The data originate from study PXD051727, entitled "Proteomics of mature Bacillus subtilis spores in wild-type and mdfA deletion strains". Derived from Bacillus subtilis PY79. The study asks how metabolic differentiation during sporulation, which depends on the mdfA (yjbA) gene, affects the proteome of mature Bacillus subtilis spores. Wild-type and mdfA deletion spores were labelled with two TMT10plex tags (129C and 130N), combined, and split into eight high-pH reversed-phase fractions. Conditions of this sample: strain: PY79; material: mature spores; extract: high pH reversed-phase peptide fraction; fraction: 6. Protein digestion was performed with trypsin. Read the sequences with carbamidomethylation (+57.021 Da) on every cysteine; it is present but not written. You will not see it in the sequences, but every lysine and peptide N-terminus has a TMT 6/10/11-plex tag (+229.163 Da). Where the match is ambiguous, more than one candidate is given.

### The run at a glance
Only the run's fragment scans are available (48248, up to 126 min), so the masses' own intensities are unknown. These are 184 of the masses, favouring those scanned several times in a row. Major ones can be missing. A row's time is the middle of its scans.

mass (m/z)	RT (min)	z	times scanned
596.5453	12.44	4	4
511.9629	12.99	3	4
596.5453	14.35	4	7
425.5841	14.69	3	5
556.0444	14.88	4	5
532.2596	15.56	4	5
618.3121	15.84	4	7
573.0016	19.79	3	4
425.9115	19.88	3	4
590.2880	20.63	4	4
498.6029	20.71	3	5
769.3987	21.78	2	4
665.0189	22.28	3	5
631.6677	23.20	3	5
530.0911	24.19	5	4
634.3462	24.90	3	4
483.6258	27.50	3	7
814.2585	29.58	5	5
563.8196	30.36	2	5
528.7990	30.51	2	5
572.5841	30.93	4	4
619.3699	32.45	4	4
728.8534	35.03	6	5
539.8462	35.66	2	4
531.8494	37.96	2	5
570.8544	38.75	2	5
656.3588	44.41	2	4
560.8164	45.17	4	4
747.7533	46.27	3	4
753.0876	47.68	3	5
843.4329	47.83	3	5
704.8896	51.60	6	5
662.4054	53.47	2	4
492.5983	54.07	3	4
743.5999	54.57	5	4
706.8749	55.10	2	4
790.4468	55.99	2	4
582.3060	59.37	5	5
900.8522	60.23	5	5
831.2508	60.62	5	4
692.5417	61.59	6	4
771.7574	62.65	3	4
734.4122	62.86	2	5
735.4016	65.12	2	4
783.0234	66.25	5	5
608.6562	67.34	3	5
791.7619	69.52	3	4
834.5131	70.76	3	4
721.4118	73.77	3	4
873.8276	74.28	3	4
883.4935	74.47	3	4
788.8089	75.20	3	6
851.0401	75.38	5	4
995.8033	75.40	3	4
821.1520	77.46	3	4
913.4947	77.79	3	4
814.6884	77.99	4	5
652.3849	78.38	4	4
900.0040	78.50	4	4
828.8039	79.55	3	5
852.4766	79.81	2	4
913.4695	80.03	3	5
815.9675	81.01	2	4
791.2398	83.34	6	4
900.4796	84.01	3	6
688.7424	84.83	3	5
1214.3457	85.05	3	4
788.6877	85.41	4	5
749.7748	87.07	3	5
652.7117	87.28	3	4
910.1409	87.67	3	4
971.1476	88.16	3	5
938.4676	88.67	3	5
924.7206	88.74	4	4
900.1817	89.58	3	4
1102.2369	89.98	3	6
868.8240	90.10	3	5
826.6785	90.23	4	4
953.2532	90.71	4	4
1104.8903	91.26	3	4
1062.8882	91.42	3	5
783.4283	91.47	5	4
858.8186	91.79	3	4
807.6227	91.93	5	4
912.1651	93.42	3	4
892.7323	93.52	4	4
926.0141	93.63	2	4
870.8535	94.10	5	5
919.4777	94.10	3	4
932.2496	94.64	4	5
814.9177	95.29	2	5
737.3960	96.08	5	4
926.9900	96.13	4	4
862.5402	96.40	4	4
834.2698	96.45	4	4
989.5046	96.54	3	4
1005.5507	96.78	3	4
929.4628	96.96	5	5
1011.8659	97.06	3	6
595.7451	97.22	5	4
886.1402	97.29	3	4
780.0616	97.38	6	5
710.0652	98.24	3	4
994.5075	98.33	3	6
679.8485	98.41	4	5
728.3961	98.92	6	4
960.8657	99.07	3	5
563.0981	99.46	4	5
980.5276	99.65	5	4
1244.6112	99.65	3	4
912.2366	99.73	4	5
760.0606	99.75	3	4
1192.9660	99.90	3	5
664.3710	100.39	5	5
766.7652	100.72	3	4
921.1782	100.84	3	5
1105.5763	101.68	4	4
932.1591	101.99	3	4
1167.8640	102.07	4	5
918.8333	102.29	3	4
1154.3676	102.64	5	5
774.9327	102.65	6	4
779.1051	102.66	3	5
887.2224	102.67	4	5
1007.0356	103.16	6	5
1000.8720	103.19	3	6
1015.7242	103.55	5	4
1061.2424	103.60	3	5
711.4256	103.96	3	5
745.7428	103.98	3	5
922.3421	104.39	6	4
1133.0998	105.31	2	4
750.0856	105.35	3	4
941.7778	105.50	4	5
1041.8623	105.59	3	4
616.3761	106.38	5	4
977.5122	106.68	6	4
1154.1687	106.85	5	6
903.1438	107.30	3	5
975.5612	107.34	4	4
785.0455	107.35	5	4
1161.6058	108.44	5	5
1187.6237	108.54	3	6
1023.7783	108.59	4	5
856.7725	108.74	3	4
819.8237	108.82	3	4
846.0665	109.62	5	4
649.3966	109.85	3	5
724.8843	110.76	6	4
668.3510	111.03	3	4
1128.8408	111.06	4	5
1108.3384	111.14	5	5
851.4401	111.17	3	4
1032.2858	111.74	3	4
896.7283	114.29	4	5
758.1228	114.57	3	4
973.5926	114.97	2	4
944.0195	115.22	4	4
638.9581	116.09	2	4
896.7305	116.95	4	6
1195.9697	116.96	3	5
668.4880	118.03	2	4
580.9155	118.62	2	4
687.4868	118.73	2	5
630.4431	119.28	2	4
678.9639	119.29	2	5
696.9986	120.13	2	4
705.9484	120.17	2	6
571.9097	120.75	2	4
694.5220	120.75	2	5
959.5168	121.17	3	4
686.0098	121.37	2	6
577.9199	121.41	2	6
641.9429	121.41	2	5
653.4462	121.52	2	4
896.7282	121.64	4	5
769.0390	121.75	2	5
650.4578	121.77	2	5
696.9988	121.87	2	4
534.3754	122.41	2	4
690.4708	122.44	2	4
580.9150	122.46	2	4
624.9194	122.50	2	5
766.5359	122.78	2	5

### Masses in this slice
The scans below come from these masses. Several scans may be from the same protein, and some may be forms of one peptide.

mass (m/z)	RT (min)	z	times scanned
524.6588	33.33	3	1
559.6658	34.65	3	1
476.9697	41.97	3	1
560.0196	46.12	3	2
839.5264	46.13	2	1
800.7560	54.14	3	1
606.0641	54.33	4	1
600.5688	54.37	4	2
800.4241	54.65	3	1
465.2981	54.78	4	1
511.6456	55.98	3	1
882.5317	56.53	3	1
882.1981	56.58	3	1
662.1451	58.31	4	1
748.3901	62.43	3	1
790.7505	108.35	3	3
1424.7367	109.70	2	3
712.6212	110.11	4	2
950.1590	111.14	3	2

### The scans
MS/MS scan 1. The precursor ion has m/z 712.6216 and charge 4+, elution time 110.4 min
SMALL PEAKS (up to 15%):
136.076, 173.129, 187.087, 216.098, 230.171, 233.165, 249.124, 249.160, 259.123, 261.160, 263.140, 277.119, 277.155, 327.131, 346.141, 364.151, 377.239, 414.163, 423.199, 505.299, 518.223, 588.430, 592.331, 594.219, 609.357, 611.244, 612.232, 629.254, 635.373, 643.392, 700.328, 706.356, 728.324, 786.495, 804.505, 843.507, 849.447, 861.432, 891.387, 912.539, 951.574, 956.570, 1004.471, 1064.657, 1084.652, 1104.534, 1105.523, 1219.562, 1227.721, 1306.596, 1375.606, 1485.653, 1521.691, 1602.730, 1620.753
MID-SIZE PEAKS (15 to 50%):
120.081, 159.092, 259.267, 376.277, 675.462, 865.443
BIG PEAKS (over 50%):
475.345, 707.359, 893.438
Putative IDs: {"FQSDWPNN[Deamidated]SSQVYLFESLVK": "fair, 65%", "FQSDWPN[Deamidated]NSSQVYLFESLVK": "speculative, 35%"}
Source protein: Sporulation protein YdcC (ydcC, P96619)
What each peak is for the leading candidate:
120.08 → imm(F)
136.08 → imm(Y)
159.09 → imm(W)
216.10 → internal QS
230.17 → intact tag
233.17 → internal LF-CO
249.12 → internal FE-CO
249.16 → internal YL-CO
261.16 → internal LF
263.14 → internal VY
277.12 → internal FE
277.16 → internal YL
327.13 → internal PNN[Deamidated]
346.14 → internal FES-H2O
364.15 → internal FES
376.28 → y_1+
377.24 → b_1+
414.16 → internal PNN[Deamidated]S
475.35 → y_2+
505.30 → b_2+
588.43 → y_3+
592.33 → b_3+
629.25 → internal PNN[Deamidated]SSQ
675.46 → y_4+
707.36 → b_4+
786.50 → y_5-H2O+
804.51 → y_5+
865.44 → a_5+
893.44 → b_5+
951.57 → y_6+
1064.66 → y_7+
1104.53 → b_7+
1219.56 → b_8+
1227.72 → y_8+
1306.60 → b_9+
1375.61 → b_10-H2O+
1521.69 → b_11+
1602.73 → b_12-H2O+
1620.75 → b_12+

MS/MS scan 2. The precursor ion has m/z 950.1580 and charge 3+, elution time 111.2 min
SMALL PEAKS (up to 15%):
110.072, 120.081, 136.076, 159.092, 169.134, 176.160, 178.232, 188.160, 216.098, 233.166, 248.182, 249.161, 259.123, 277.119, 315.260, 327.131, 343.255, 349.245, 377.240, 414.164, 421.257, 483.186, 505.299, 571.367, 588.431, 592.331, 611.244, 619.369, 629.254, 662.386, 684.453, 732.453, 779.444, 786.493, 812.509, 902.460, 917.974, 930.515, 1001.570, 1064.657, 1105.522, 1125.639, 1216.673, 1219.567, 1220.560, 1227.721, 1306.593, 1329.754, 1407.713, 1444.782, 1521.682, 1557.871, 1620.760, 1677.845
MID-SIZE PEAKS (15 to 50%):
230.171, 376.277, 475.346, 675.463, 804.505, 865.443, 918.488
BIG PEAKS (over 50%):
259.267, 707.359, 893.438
Putative IDs: {"FQSDWPN[Deamidated]NSSQVYLFESLVK selected as M+1": "good, 90%"}
Source protein: Sporulation protein YdcC (ydcC, P96619)
What each peak is:
120.08 → imm(F)
136.08 → imm(Y)
159.09 → imm(W)
216.10 → internal QS
230.17 → intact tag
277.12 → internal FE
327.13 → internal PN[Deamidated]N
349.25 → a_1+
376.28 → y_1+
377.24 → b_1+
414.16 → internal PN[Deamidated]NS
475.35 → y_2+
505.30 → b_2+
588.43 → y_3+
592.33 → b_3+
629.25 → internal PN[Deamidated]NSSQ
675.46 → y_4+
707.36 → b_4+
786.49 → y_5-H2O+
804.51 → y_5+
865.44 → a_5+
893.44 → b_5+
1064.66 → y_7+
1105.52 → b_7+
1219.57 → b_8+
1220.56 → b_8+ M+1
1227.72 → y_8+
1306.59 → b_9+
1521.68 → b_11+
1620.76 → b_12+

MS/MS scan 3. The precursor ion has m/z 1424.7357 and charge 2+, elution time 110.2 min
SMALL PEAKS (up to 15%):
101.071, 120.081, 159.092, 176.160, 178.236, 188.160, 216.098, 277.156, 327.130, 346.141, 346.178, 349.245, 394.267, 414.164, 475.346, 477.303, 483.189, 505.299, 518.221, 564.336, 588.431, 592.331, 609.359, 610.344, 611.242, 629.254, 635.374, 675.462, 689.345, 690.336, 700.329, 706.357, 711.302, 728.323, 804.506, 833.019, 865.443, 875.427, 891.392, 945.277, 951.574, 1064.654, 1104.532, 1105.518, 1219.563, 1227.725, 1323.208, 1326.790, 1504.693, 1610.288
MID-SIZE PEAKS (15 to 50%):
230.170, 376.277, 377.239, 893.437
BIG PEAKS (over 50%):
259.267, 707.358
Putative IDs: {"FQSDWPN[Deamidated]NSSQVYLFESLVK selected as M+1": "good, 85%"}
Source protein: Sporulation protein YdcC (ydcC, P96619)
What each peak is:
101.07 → imm(Q)
120.08 → imm(F)
159.09 → imm(W)
216.10 → internal QS
230.17 → intact tag
277.16 → internal YL
327.13 → internal PN[Deamidated]N
349.25 → a_1+
376.28 → y_1+
377.24 → b_1+
414.16 → internal PN[Deamidated]NS
475.35 → y_2+
477.30 → a_2+
505.30 → b_2+
564.34 → a_3+
588.43 → y_3+
592.33 → b_3+
629.25 → internal PN[Deamidated]NSSQ
675.46 → y_4+
689.35 → b_4-H2O+
690.34 → b_4-NH3+
707.36 → b_4+
804.51 → y_5+
865.44 → a_5+
875.43 → b_5-H2O+
893.44 → b_5+
951.57 → y_6+
1064.65 → y_7+
1105.52 → b_7+
1219.56 → b_8+
1227.73 → y_8+
1326.79 → y_9+

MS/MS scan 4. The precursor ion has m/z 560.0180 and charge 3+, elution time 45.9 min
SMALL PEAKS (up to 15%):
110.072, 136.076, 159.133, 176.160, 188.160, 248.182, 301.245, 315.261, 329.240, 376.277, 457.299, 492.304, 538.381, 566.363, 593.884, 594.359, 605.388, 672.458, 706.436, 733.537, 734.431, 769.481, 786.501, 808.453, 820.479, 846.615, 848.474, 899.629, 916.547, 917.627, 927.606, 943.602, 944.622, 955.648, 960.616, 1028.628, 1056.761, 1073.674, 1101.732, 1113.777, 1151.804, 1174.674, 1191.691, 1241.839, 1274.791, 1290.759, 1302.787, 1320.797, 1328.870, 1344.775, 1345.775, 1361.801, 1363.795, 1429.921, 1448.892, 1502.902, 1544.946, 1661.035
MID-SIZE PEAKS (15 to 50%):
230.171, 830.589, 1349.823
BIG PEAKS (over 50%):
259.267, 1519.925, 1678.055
Putative IDs: {"VYLENPKK": "good, 90%"}
Source protein: Sporulation protein YdcC (ydcC, P96619)
What each peak is:
136.08 → imm(Y)
230.17 → intact tag
301.25 → a_1+
329.24 → b_1+
376.28 → y_1+
492.30 → b_2+
593.88 → y_6++
605.39 → b_3+
706.44 → a_4+
733.54 → y_2+
734.43 → b_4+
820.48 → a_5+
830.59 → y_3+
848.47 → b_5+
927.61 → y_4-NH3+
1073.67 → y_5+
1274.79 → a_7+
1302.79 → b_7+
1349.82 → y_7+
1678.06 → p+

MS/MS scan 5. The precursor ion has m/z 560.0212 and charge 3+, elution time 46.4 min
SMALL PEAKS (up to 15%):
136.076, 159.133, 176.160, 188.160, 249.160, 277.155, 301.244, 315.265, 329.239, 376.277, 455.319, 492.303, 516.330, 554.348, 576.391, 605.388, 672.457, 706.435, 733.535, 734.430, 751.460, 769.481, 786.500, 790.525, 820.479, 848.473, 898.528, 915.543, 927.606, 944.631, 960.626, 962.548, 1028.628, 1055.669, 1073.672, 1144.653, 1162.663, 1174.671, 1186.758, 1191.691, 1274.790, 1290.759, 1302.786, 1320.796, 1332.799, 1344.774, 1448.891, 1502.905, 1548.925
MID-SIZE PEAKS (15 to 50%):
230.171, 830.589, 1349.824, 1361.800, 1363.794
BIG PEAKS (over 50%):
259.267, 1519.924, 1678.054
Same precursor as scan 4. Recurring here: scan 4's b_4+, b_5+, b_7+, y_1+, y_2+, y_3+, y_5+ and y_7+.
Putative IDs: {"VYLENPKK": "firm, 99%"}
Source protein: Sporulation protein YdcC (ydcC, P96619)
What each peak is:
136.08 → imm(Y)
230.17 → intact tag
301.24 → a_1+
329.24 → b_1+
376.28 → y_1+
492.30 → b_2+
554.35 → p-NH3+++
605.39 → b_3+
706.44 → a_4+
733.54 → y_2+
734.43 → b_4+
820.48 → a_5+
830.59 → y_3+
848.47 → b_5+
927.61 → y_4-NH3+
944.63 → y_4+
1055.67 → y_5-H2O+
1073.67 → y_5+
1186.76 → y_6+
1274.79 → a_7+
1302.79 → b_7+
1332.80 → y_7-NH3+
1349.82 → y_7+
1678.05 → p+

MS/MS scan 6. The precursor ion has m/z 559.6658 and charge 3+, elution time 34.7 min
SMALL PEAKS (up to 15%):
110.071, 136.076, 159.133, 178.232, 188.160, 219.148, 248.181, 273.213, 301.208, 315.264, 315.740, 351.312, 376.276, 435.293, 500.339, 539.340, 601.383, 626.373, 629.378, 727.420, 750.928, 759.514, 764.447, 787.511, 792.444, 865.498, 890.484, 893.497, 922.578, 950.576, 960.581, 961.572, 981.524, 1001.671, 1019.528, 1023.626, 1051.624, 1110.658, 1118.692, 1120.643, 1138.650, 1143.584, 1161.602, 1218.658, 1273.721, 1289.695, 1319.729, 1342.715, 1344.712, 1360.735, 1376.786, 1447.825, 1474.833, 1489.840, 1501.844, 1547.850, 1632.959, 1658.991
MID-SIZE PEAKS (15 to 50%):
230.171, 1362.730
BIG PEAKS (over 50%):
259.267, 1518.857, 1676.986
Putative IDs: {"AKEYTSYK": "firm, 99%"}
Source protein: Sporulation protein YdcC (ydcC, P96619)
What each peak is:
136.08 → imm(Y)
230.17 → intact tag
273.21 → a_1+
301.21 → b_1+
376.28 → y_1+
539.34 → y_2+
626.37 → y_3+
727.42 → y_4+
759.51 → a_3+
787.51 → b_3+
890.48 → y_5+
922.58 → a_4+
950.58 → b_4+
1019.53 → y_6+
1023.63 → a_5+
1051.62 → b_5+
1110.66 → a_6+
1120.64 → b_6-H2O+
1138.65 → b_6+
1376.79 → y_7+
1676.99 → p+

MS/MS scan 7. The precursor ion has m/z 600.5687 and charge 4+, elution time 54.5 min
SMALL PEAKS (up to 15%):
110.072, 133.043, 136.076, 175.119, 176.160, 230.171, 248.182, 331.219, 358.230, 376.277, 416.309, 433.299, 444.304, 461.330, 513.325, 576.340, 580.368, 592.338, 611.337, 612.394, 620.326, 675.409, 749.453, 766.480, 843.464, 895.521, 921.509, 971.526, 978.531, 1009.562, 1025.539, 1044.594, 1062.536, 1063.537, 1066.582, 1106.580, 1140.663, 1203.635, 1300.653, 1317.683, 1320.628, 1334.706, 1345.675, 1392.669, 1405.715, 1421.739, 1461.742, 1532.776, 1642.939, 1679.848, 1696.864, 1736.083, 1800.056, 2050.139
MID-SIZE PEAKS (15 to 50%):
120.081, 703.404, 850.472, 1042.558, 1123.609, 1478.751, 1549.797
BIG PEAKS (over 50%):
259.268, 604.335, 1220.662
Putative IDs: {"TICVFAGSNPGGNEAYKR": "firm, 99%"}
Source protein: LOG family protein YvdD (yvdD, O06986)
What each peak is:
120.08 → imm(F)
133.04 → imm(C(cam))
136.08 → imm(Y)
175.12 → y_1+
230.17 → intact tag
331.22 → b_1+
416.31 → a_2+
444.30 → b_2+
576.34 → a_3+
604.34 → b_3+
675.41 → a_4+
703.40 → b_4+
749.45 → y_4-NH3+
766.48 → y_4+
850.47 → b_5+
895.52 → y_5+
921.51 → b_6+
978.53 → b_7+
1009.56 → y_6+
1066.58 → y_7+
1106.58 → y_8-NH3+
1123.61 → y_8+
1203.64 → y_9-NH3+
1220.66 → y_9+
1317.68 → y_10-NH3+
1334.71 → y_10+
1421.74 → y_11+
1461.74 → y_12-NH3+
1478.75 → y_12+
1532.78 → y_13-NH3+
1549.80 → y_13+
1679.85 → y_14-NH3+
1696.86 → y_14+

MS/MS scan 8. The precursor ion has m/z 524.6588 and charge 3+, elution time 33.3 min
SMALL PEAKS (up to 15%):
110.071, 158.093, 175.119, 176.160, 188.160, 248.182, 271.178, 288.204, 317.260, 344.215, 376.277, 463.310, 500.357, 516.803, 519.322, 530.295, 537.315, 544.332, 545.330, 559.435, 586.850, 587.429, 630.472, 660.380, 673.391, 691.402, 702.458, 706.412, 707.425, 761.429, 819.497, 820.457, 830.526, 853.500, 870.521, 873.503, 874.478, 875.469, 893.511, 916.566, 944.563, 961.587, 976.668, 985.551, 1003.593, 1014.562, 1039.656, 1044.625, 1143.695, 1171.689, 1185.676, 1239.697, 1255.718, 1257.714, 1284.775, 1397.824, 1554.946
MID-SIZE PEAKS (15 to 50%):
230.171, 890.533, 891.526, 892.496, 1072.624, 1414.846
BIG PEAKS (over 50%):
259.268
Putative IDs: {"KDQNQVILR": "firm, 99%"}
Source protein: Sporulation protein YdcC (ydcC, P96619)
What each peak is:
158.09 → y_1-NH3+
175.12 → y_1+
230.17 → intact tag
271.18 → y_2-NH3+
288.20 → y_2+
500.36 → y_4+
559.44 → a_1+
587.43 → b_1+
702.46 → b_2+
830.53 → b_3+
853.50 → y_7-NH3+
870.52 → y_7+
916.57 → a_4+
944.56 → b_4+
985.55 → y_8+
1044.63 → a_5+
1072.62 → b_5+
1143.70 → a_6+
1171.69 → b_6+
1284.78 → b_7+

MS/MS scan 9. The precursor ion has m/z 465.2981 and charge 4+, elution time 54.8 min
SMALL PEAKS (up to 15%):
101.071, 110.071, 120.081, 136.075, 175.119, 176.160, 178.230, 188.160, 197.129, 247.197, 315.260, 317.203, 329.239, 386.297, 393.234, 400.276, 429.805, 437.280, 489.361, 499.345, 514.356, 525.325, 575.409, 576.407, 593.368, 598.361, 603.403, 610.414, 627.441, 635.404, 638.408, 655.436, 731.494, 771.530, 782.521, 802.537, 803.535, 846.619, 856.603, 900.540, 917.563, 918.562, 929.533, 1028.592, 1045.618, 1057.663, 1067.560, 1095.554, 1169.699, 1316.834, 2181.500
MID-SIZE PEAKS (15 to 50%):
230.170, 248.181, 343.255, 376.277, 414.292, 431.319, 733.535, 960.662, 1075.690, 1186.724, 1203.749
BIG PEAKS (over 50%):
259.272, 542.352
Putative IDs: {"IAQLQDNIKK": "firm, 99%"}
Source protein: Uncharacterized protein YceH (yceH, O34833)
What each peak is:
101.07 → imm(Q)
230.17 → intact tag
315.26 → a_1+
343.26 → b_1+
376.28 → y_1+
386.30 → a_2+
414.29 → b_2+
514.36 → a_3+
525.33 → b_3-NH3+
542.35 → b_3+
593.37 → y_6-H2O++
627.44 → a_4+
638.41 → b_4-NH3+
655.44 → b_4+
733.54 → y_2+
846.62 → y_3+
960.66 → y_4+
1075.69 → y_5+
1186.72 → y_6-NH3+
1203.75 → y_6+
1316.83 → y_7+

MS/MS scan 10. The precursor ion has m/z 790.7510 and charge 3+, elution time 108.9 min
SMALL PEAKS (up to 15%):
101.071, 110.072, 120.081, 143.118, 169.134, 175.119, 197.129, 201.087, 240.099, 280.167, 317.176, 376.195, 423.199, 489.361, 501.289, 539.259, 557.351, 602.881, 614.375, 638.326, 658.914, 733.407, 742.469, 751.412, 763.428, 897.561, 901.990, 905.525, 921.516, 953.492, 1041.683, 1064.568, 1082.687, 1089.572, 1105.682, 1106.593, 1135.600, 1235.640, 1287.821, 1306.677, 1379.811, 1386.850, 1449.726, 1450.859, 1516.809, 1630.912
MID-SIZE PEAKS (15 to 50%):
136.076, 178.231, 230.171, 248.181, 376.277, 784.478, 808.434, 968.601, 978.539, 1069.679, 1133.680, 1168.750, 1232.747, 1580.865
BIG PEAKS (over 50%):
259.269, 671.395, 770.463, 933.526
Putative IDs: {"AAELGVYMAEQGIGLVYGGSR": "firm, 99%"}
Source protein: LOG family protein YvdD (yvdD, O06986)
What each peak is:
101.07 → imm(Q)
136.08 → imm(Y)
175.12 → y_1+
201.09 → internal AE
230.17 → intact tag
376.20 → y_4+
501.29 → b_3+
539.26 → y_5+
614.38 → b_4+
638.33 → y_6+
671.40 → b_5+
733.41 → y_7-H2O+
742.47 → a_6+
751.41 → y_7+
770.46 → b_6+
808.43 → y_8+
921.52 → y_9+
933.53 → b_7+
978.54 → y_10+
1064.57 → b_8+
1089.57 → y_11-NH3+
1106.59 → y_11+
1135.60 → b_9+
1235.64 → y_12+
1306.68 → y_13+
1449.73 → b_12+

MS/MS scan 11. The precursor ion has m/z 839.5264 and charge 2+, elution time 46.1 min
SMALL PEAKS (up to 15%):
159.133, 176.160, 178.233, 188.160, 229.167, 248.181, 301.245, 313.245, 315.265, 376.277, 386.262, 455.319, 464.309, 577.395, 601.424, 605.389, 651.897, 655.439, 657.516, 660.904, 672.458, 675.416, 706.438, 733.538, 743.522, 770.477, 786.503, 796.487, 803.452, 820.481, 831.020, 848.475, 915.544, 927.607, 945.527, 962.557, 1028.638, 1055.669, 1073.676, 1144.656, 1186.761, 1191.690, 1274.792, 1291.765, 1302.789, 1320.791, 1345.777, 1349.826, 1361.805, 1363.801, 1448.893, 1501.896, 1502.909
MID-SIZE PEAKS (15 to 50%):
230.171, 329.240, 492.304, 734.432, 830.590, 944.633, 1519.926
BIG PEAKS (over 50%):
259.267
The same neutral mass as scan 5, in a different charge state and at about the same time. The peaks in common include scan 5's b_7+, y_1+, y_2+, y_3+, y_4+, y_5+, y_6+ and y_7+.
Putative IDs: {"VYLENPKK": "firm, 99%"}
Source protein: Sporulation protein YdcC (ydcC, P96619)
What each peak is:
230.17 → intact tag
301.25 → a_1+
329.24 → b_1+
376.28 → y_1+
455.32 → internal PK
464.31 → a_2+
492.30 → b_2+
577.40 → a_3+
605.39 → b_3+
651.90 → b_7++
675.42 → y_7++
706.44 → a_4+
733.54 → y_2+
734.43 → b_4+
820.48 → a_5+
830.59 → y_3+
831.02 → p-NH3++
848.48 → b_5+
927.61 → y_4-NH3+
944.63 → y_4+
945.53 → b_6+
1055.67 → y_5-H2O+
1073.68 → y_5+
1186.76 → y_6+
1274.79 → a_7+
1302.79 → b_7+
1349.83 → y_7+

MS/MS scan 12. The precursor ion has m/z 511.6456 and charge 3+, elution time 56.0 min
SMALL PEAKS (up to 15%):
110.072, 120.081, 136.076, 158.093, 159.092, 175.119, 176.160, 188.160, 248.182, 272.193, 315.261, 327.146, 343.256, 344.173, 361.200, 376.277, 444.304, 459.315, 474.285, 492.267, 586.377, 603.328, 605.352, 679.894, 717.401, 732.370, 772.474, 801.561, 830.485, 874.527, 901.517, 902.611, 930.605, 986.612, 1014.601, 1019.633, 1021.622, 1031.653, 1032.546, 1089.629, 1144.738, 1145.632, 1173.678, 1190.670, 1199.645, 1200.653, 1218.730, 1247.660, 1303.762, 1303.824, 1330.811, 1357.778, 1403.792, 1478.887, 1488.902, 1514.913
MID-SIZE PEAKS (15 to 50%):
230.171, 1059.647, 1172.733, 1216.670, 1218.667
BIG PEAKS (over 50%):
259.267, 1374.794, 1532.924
Putative IDs: {"ITKEELWR": "firm, 99%"}
Source protein: Uncharacterized acetyltransferase YvcN (yvcN, O06977)
What each peak is:
158.09 → y_1-NH3+
159.09 → imm(W)
175.12 → y_1+
230.17 → intact tag
315.26 → a_1+
343.26 → b_1+
344.17 → y_2-NH3+
361.20 → y_2+
444.30 → b_2+
474.29 → y_3+
603.33 → y_4+
717.40 → internal TKEE
732.37 → y_5+
801.56 → b_3+
902.61 → a_4+
930.61 → b_4+
1031.65 → a_5+
1059.65 → b_5+
1089.63 → y_6+
1144.74 → a_6+
1172.73 → b_6+
1190.67 → y_7+
1532.92 → p+

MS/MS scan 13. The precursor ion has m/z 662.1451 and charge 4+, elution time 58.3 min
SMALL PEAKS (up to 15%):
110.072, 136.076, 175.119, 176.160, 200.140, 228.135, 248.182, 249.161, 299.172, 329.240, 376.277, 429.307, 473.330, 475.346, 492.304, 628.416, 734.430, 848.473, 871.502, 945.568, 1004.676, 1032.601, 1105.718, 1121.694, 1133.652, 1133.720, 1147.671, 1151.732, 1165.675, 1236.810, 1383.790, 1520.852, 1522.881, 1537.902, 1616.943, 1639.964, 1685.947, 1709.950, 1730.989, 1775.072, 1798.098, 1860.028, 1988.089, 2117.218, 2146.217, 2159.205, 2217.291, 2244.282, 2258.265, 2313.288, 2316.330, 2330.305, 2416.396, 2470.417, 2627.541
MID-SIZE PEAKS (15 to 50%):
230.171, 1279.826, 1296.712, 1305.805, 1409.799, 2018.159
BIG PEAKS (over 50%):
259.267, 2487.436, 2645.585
Relative to scan 5, the neutral mass is about 967.51 Da heavier. Recurring here: that scan's b_1+, b_2+, b_4+ and b_5+. Moved by the same mass: that scan's y_3+ to 1798.10 (y_11+ here).
Putative IDs: {"VYLENPKKDQN[Deamidated]QVILR": "fair, 70%", "VYLENPKKDQ[Deamidated]NQVILR": "speculative, 5%"}
Source protein: Sporulation protein YdcC (ydcC, P96619), if the peptide is right
What each peak is for the leading candidate:
136.08 → imm(Y)
175.12 → y_1+
230.17 → intact tag
329.24 → b_1+
492.30 → b_2+
628.42 → y_5+
734.43 → b_4+
848.47 → b_5+
871.50 → y_7+
1775.07 → b_9+
1798.10 → y_11+
2018.16 → b_11+
2146.22 → b_12+

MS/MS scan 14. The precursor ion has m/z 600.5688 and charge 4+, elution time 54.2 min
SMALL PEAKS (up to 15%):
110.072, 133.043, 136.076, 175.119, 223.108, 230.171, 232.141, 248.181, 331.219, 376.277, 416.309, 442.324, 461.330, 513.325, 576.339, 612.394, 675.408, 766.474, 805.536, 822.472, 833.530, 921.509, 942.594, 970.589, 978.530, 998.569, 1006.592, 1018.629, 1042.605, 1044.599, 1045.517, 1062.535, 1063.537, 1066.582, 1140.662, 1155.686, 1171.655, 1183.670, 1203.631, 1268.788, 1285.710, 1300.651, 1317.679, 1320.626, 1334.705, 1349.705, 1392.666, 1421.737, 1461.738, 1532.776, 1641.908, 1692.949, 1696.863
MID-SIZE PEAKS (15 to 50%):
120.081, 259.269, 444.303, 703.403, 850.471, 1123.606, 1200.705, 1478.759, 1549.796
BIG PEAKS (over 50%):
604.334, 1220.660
Same precursor as scan 7 and at about the same time. Shared peaks include scan 7's y_7+, y_8+, y_9+, y_10+, y_11+, y_12+, y_13+ and y_14+.
Putative IDs: {"TICVFAGSNPGGNEAYKR": "firm, 99%"}
Source protein: LOG family protein YvdD (yvdD, O06986)
What each peak is:
120.08 → imm(F)
133.04 → imm(C(cam))
136.08 → imm(Y)
175.12 → y_1+
230.17 → intact tag
331.22 → b_1+
416.31 → a_2+
444.30 → b_2+
576.34 → a_3+
604.33 → b_3+
675.41 → a_4+
703.40 → b_4+
766.47 → y_4+
822.47 → a_5+
850.47 → b_5+
921.51 → b_6+
978.53 → b_7+
1066.58 → y_7+
1123.61 → y_8+
1203.63 → y_9-NH3+
1220.66 → y_9+
1317.68 → y_10-NH3+
1334.71 → y_10+
1421.74 → y_11+
1461.74 → y_12-NH3+
1478.76 → y_12+
1532.78 → y_13-NH3+
1549.80 → y_13+
1696.86 → y_14+

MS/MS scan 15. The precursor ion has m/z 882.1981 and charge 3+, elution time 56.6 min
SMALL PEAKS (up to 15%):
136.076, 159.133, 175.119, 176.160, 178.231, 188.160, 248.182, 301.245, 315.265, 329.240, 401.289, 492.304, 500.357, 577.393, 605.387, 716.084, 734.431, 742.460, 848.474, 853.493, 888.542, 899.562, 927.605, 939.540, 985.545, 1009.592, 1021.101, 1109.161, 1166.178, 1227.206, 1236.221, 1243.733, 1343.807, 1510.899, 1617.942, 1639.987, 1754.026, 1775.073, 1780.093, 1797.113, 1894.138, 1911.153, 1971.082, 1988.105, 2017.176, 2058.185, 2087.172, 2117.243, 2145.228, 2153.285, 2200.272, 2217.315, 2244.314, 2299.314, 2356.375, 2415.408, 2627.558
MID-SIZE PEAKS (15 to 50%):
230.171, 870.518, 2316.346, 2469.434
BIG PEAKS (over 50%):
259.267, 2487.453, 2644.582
Against scan 5, this peptide measures about 966.53 Da heavier. Shared peaks include that scan's b_1+, b_2+, b_3+, b_4+ and b_5+. Moved by the same mass: that scan's y_3+ to 1797.11 (y_11+ here), y_4+ to 1911.15 (y_12+ here), y_6+ to 2153.29 (y_14+ here), y_7+ to 2316.35 (y_15+ here).
Putative IDs: {"VYLENPKKDQNQVILR": "firm, 99%"}
Source protein: Sporulation protein YdcC (ydcC, P96619)
What each peak is:
136.08 → imm(Y)
175.12 → y_1+
230.17 → intact tag
301.25 → a_1+
329.24 → b_1+
401.29 → y_3+
492.30 → b_2+
500.36 → y_4+
577.39 → a_3+
605.39 → b_3+
734.43 → b_4+
742.46 → y_6+
848.47 → b_5+
853.49 → y_7-NH3+
870.52 → y_7+
927.61 → internal PKKD
985.55 → y_8+
1775.07 → b_9+
1780.09 → y_11-NH3+
1797.11 → y_11+
1894.14 → y_12-NH3+
1911.15 → y_12+
2017.18 → b_11+
2117.24 → a_12+
2145.23 → b_12+
2153.29 → y_14+
2244.31 → b_13+
2299.31 → y_15-NH3+
2316.35 → y_15+
2644.58 → p+

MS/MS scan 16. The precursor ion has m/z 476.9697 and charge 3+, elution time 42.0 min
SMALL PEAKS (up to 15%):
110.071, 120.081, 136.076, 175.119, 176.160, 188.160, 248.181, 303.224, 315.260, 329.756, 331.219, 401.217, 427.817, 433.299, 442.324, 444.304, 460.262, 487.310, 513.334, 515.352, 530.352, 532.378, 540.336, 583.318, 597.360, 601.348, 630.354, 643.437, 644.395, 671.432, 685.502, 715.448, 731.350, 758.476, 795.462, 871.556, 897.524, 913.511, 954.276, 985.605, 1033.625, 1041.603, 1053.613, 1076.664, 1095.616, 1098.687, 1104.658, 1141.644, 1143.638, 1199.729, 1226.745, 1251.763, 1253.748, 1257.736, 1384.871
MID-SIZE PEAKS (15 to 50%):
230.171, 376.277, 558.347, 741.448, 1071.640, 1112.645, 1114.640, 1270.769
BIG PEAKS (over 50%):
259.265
Putative IDs: {"TLNLPERK": "firm, 99%"}
Source protein: Multidrug-efflux transporter 2 regulator (bltR, P39842)
What each peak is:
230.17 → intact tag
303.22 → a_1+
331.22 → b_1+
376.28 → y_1+
444.30 → b_2+
515.35 → y_2-NH3+
530.35 → a_3+
532.38 → y_2+
540.34 → b_3-H2O+
558.35 → b_3+
643.44 → a_4+
644.40 → y_3-NH3+
671.43 → b_4+
741.45 → y_4-NH3+
758.48 → y_4+
871.56 → y_5+
897.52 → b_6+
985.61 → y_6+
1098.69 → y_7+

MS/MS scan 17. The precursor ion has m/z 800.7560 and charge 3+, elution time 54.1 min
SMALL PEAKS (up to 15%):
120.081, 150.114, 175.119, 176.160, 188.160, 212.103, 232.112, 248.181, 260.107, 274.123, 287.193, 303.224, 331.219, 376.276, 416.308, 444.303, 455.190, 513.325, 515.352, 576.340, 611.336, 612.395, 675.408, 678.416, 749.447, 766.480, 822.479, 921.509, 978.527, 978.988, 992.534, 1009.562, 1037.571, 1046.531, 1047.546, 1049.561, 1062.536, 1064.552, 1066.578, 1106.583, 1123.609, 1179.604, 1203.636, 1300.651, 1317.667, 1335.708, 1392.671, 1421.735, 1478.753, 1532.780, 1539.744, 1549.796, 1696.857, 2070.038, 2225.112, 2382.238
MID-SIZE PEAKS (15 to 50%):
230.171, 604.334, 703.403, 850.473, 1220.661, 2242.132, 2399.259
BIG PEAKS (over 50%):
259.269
Putative IDs: {"TICVFAGSNPGGNEAYKR selected as M+1": "firm, 99%"}
Source protein: LOG family protein YvdD (yvdD, O06986)
What each peak is:
120.08 → imm(F)
175.12 → y_1+
212.10 → internal NP
230.17 → intact tag
232.11 → internal CV-CO
260.11 → internal CV
274.12 → internal IC
303.22 → a_1+
331.22 → b_1+
416.31 → a_2+
444.30 → b_2+
455.19 → internal PGGNE
515.35 → y_2-NH3+
576.34 → a_3+
604.33 → b_3+
675.41 → a_4+
678.42 → y_3-NH3+
703.40 → b_4+
749.45 → y_4-NH3+
766.48 → y_4+
822.48 → a_5+
850.47 → b_5+
921.51 → b_6+
978.53 → b_7+
992.53 → y_6-NH3+
1009.56 → y_6+
1047.55 → b_8-H2O+
1049.56 → y_7-NH3+
1066.58 → y_7+
1106.58 → y_8-NH3+
1123.61 → y_8+
1179.60 → b_9+
1203.64 → y_9-NH3+
1220.66 → y_9+
1317.67 → y_10-NH3+
1421.74 → y_11+
1478.75 → y_12+
1532.78 → y_13-NH3+
1549.80 → y_13+
1696.86 → y_14+
2399.26 → p+

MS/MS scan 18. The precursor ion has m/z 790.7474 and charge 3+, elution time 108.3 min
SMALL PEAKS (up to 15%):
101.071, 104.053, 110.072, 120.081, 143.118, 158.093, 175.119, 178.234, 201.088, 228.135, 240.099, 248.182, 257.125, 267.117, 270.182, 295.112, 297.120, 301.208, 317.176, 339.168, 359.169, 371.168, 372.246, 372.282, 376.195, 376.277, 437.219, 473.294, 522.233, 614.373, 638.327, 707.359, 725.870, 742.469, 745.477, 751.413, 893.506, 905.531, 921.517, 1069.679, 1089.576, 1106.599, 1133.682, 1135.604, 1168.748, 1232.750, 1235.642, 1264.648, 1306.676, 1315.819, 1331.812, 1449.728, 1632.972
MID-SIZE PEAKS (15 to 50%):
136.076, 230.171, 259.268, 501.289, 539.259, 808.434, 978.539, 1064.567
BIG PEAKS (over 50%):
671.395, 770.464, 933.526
Same precursor as scan 10. Shared peaks include that scan's y_6+, y_7+, y_8+, y_9+, y_10+, y_11+, y_12+ and y_13+.
Putative IDs: {"AAELGVYMAEQGIGLVYGGSR": "firm, 99%"}
Source protein: LOG family protein YvdD (yvdD, O06986)
What each peak is:
101.07 → imm(Q)
104.05 → imm(M)
136.08 → imm(Y)
158.09 → y_1-NH3+
175.12 → y_1+
201.09 → internal AE
228.14 → internal GIG
230.17 → intact tag
267.12 → internal YM-CO
270.18 → internal LGV
295.11 → internal YM
301.21 → b_1+
359.17 → y_4-NH3+
372.25 → b_2+
376.20 → y_4+
473.29 → a_3+
501.29 → b_3+
522.23 → y_5-NH3+
539.26 → y_5+
614.37 → b_4+
638.33 → y_6+
671.40 → b_5+
742.47 → a_6+
751.41 → y_7+
770.46 → b_6+
808.43 → y_8+
905.53 → a_7+
921.52 → y_9+
933.53 → b_7+
978.54 → y_10+
1064.57 → b_8+
1089.58 → y_11-NH3+
1106.60 → y_11+
1135.60 → b_9+
1235.64 → y_12+
1264.65 → b_10+
1306.68 → y_13+
1449.73 → b_12+

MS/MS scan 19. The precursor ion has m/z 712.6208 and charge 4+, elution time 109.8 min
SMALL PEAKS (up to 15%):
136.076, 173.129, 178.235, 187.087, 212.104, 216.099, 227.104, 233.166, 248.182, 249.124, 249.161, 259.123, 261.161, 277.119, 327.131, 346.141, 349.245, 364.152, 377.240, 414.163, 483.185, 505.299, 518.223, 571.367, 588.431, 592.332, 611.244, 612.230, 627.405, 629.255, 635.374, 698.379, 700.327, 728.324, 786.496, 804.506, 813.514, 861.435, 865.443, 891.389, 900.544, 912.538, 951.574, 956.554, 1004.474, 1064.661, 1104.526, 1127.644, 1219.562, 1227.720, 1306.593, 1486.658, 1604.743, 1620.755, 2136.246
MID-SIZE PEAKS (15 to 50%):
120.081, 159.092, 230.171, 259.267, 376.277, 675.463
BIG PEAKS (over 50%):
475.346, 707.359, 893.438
Putative IDs: {"FQSDWPNN[Deamidated]SSQVYLFESLVK": "good, 90%", "FQSDWPN[Deamidated]NSSQVYLFESLVK": "speculative, 10%"}
Source protein: Sporulation protein YdcC (ydcC, P96619)
What each peak is for the leading candidate:
120.08 → imm(F)
136.08 → imm(Y)
159.09 → imm(W)
212.10 → internal PN
216.10 → internal QS
230.17 → intact tag
233.17 → internal LF-CO
249.12 → internal FE-CO
261.16 → internal LF
277.12 → internal FE
327.13 → internal PNN[Deamidated]
346.14 → internal FES-H2O
349.25 → a_1+
364.15 → internal FES
376.28 → y_1+
377.24 → b_1+
414.16 → internal PNN[Deamidated]S
475.35 → y_2+
505.30 → b_2+
588.43 → y_3+
592.33 → b_3+
629.26 → internal PNN[Deamidated]SSQ
675.46 → y_4+
707.36 → b_4+
786.50 → y_5-H2O+
804.51 → y_5+
865.44 → a_5+
893.44 → b_5+
951.57 → y_6+
1064.66 → y_7+
1104.53 → b_7+
1219.56 → b_8+
1227.72 → y_8+
1306.59 → b_9+
1620.76 → b_12+

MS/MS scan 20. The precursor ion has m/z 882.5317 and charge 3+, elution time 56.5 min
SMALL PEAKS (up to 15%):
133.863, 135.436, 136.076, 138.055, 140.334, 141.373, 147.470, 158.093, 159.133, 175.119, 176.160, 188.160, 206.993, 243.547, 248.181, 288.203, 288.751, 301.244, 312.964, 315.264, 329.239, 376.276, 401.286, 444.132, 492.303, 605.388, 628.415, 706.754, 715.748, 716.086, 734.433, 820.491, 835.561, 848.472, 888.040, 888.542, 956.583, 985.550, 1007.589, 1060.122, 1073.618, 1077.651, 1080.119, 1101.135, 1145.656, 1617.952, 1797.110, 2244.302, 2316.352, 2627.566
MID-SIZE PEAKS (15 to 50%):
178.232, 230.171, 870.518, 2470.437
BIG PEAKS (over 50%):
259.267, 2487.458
Putative IDs: {"VYLENPKKDQNQVILR selected as M+1": "firm, 99%"}
Source protein: Sporulation protein YdcC (ydcC, P96619)
What each peak is:
136.08 → imm(Y)
158.09 → y_1-NH3+
175.12 → y_1+
230.17 → intact tag
288.20 → y_2+
301.24 → a_1+
329.24 → b_1+
401.29 → y_3+
492.30 → b_2+
605.39 → b_3+
628.42 → y_5+
734.43 → b_4+
848.47 → b_5+
870.52 → y_7+
888.04 → b_9++
888.54 → b_9++ M+1
985.55 → y_8+
1797.11 → y_11+
2244.30 → b_13+
2316.35 → y_15+

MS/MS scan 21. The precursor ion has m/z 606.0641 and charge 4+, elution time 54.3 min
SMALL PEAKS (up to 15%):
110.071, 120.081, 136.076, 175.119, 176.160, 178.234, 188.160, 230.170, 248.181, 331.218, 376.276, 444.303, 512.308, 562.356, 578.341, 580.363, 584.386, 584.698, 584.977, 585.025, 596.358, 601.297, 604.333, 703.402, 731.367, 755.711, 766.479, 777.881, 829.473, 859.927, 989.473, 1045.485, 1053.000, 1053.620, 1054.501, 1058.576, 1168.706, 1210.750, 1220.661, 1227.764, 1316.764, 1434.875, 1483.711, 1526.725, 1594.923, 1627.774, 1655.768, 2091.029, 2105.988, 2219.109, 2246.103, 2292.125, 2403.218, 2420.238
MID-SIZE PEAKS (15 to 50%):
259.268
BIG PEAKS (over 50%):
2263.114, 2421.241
Putative IDs: unidentified

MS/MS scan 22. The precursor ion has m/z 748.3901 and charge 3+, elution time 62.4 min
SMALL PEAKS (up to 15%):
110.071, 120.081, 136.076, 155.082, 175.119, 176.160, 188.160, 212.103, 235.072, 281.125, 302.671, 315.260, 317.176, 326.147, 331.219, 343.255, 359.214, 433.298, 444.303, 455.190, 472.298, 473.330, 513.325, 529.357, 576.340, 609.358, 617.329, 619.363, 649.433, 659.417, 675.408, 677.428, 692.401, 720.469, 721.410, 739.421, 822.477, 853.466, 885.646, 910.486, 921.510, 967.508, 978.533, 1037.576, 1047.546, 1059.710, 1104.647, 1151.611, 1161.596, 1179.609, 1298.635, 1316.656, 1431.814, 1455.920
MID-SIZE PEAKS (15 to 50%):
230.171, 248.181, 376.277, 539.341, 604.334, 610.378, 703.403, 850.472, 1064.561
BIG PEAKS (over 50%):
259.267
Against scan 7, the neutral mass is about 156.10 Da lighter. Shared peaks include scan 7's b_1+, b_2+, b_3+, b_4+, b_5+, b_6+ and b_7+. Moved by the same mass: that scan's y_4+ to 610.38 (y_3+ here), y_5+ to 739.42 (y_4+ here), y_6+ to 853.47 (y_5+ here), y_7+ to 910.49 (y_6+ here), y_8+ to 967.51 (y_7+ here).
Putative IDs: {"TICVFAGSNPGGNEAYK": "firm, 99%"}
Source protein: LOG family protein YvdD (yvdD, O06986)
What each peak is:
120.08 → imm(F)
136.08 → imm(Y)
155.08 → internal PG
212.10 → internal NP
230.17 → intact tag
326.15 → internal NPGG
331.22 → b_1+
376.28 → y_1+
444.30 → b_2+
455.19 → internal PGGNE
539.34 → y_2+
576.34 → a_3+
604.33 → b_3+
610.38 → y_3+
675.41 → a_4+
703.40 → b_4+
721.41 → y_4-H2O+
739.42 → y_4+
822.48 → a_5+
850.47 → b_5+
853.47 → y_5+
910.49 → y_6+
921.51 → b_6+
967.51 → y_7+
978.53 → b_7+
1047.55 → b_8-H2O+
1064.56 → y_8+
1151.61 → a_9+
1161.60 → b_9-H2O+
1179.61 → b_9+
1316.66 → b_11-NH3+

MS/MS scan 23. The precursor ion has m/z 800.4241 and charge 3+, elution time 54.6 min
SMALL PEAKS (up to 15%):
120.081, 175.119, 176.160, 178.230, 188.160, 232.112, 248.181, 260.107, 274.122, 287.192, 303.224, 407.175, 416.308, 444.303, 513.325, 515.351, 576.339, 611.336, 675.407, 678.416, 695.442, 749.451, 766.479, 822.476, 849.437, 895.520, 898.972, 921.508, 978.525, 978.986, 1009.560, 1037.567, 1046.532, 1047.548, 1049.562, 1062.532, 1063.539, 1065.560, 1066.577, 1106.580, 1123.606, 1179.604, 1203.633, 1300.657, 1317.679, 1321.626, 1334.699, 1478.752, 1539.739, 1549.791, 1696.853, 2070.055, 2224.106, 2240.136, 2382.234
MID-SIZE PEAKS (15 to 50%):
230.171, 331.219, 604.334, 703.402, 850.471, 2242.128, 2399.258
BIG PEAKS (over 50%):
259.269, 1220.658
The same neutral mass as scan 14, at another charge and at about the same time. Shared peaks include scan 14's y_4+, y_7+, y_8+, y_9+, y_10+, y_12+, y_13+ and y_14+.
Putative IDs: {"TICVFAGSNPGGNEAYKR": "firm, 99%"}
Source protein: LOG family protein YvdD (yvdD, O06986)
What each peak is:
120.08 → imm(F)
175.12 → y_1+
230.17 → intact tag
232.11 → internal CV-CO
260.11 → internal CV
274.12 → internal IC
303.22 → a_1+
331.22 → b_1+
407.18 → internal CVF
416.31 → a_2+
444.30 → b_2+
515.35 → y_2-NH3+
576.34 → a_3+
604.33 → b_3+
675.41 → a_4+
678.42 → y_3-NH3+
695.44 → y_3+
703.40 → b_4+
749.45 → y_4-NH3+
766.48 → y_4+
822.48 → a_5+
850.47 → b_5+
895.52 → y_5+
921.51 → b_6+
978.53 → b_7+
1009.56 → y_6+
1037.57 → a_8+
1047.55 → b_8-H2O+
1049.56 → y_7-NH3+
1065.56 → b_8+
1066.58 → y_7+
1106.58 → y_8-NH3+
1123.61 → y_8+
1179.60 → b_9+
1203.63 → y_9-NH3+
1220.66 → y_9+
1317.68 → y_10-NH3+
1334.70 → y_10+
1478.75 → y_12+
1549.79 → y_13+
1696.85 → y_14+
2399.26 → p+

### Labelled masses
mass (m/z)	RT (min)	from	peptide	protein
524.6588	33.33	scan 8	KDQNQVILR	ydcC
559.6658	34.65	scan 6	AKEYTSYK	ydcC
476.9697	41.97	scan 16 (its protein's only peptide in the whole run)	TLNLPERK	bltR (rests on one peptide)
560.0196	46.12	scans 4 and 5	VYLENPKK	ydcC
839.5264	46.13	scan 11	VYLENPKK	ydcC
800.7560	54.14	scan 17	TICVFAGSNPGGNEAYKR selected as M+1	yvdD
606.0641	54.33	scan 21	unlabelled	-
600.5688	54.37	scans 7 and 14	TICVFAGSNPGGNEAYKR	yvdD
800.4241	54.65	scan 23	TICVFAGSNPGGNEAYKR	yvdD
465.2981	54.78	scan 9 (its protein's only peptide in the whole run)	IAQLQDNIKK	yceH (rests on one peptide)
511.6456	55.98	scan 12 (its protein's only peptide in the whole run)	ITKEELWR	yvcN (rests on one peptide)
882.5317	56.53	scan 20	VYLENPKKDQNQVILR selected as M+1	ydcC
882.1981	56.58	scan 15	VYLENPKKDQNQVILR	ydcC
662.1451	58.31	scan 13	VYLENPKKDQN[Deamidated]QVILR (uncertain)	ydcC, if the peptide is right
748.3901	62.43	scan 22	TICVFAGSNPGGNEAYK	yvdD
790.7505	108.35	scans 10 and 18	AAELGVYMAEQGIGLVYGGSR	yvdD
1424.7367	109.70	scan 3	FQSDWPN[Deamidated]NSSQVYLFESLVK selected as M+1	ydcC
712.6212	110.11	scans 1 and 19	FQSDWPNN[Deamidated]SSQVYLFESLVK (site uncertain)	ydcC
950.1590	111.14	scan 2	FQSDWPN[Deamidated]NSSQVYLFESLVK selected as M+1	ydcC

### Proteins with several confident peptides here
- Scans 1, 2, 3, 4, 5, 6, 8, 11, 15, 19 and 20: 5 peptides of Sporulation protein YdcC (ydcC, P96619). These scans cover residues 40-47, 77-92 and 110-129 of its 338 residues. Scan 13 may belong here too.
- Scans 7, 10, 14, 17, 18, 22 and 23: 3 peptides of LOG family protein YvdD (yvdD, O06986). These scans cover residues 3-20 and 22-42 of its 191 residues.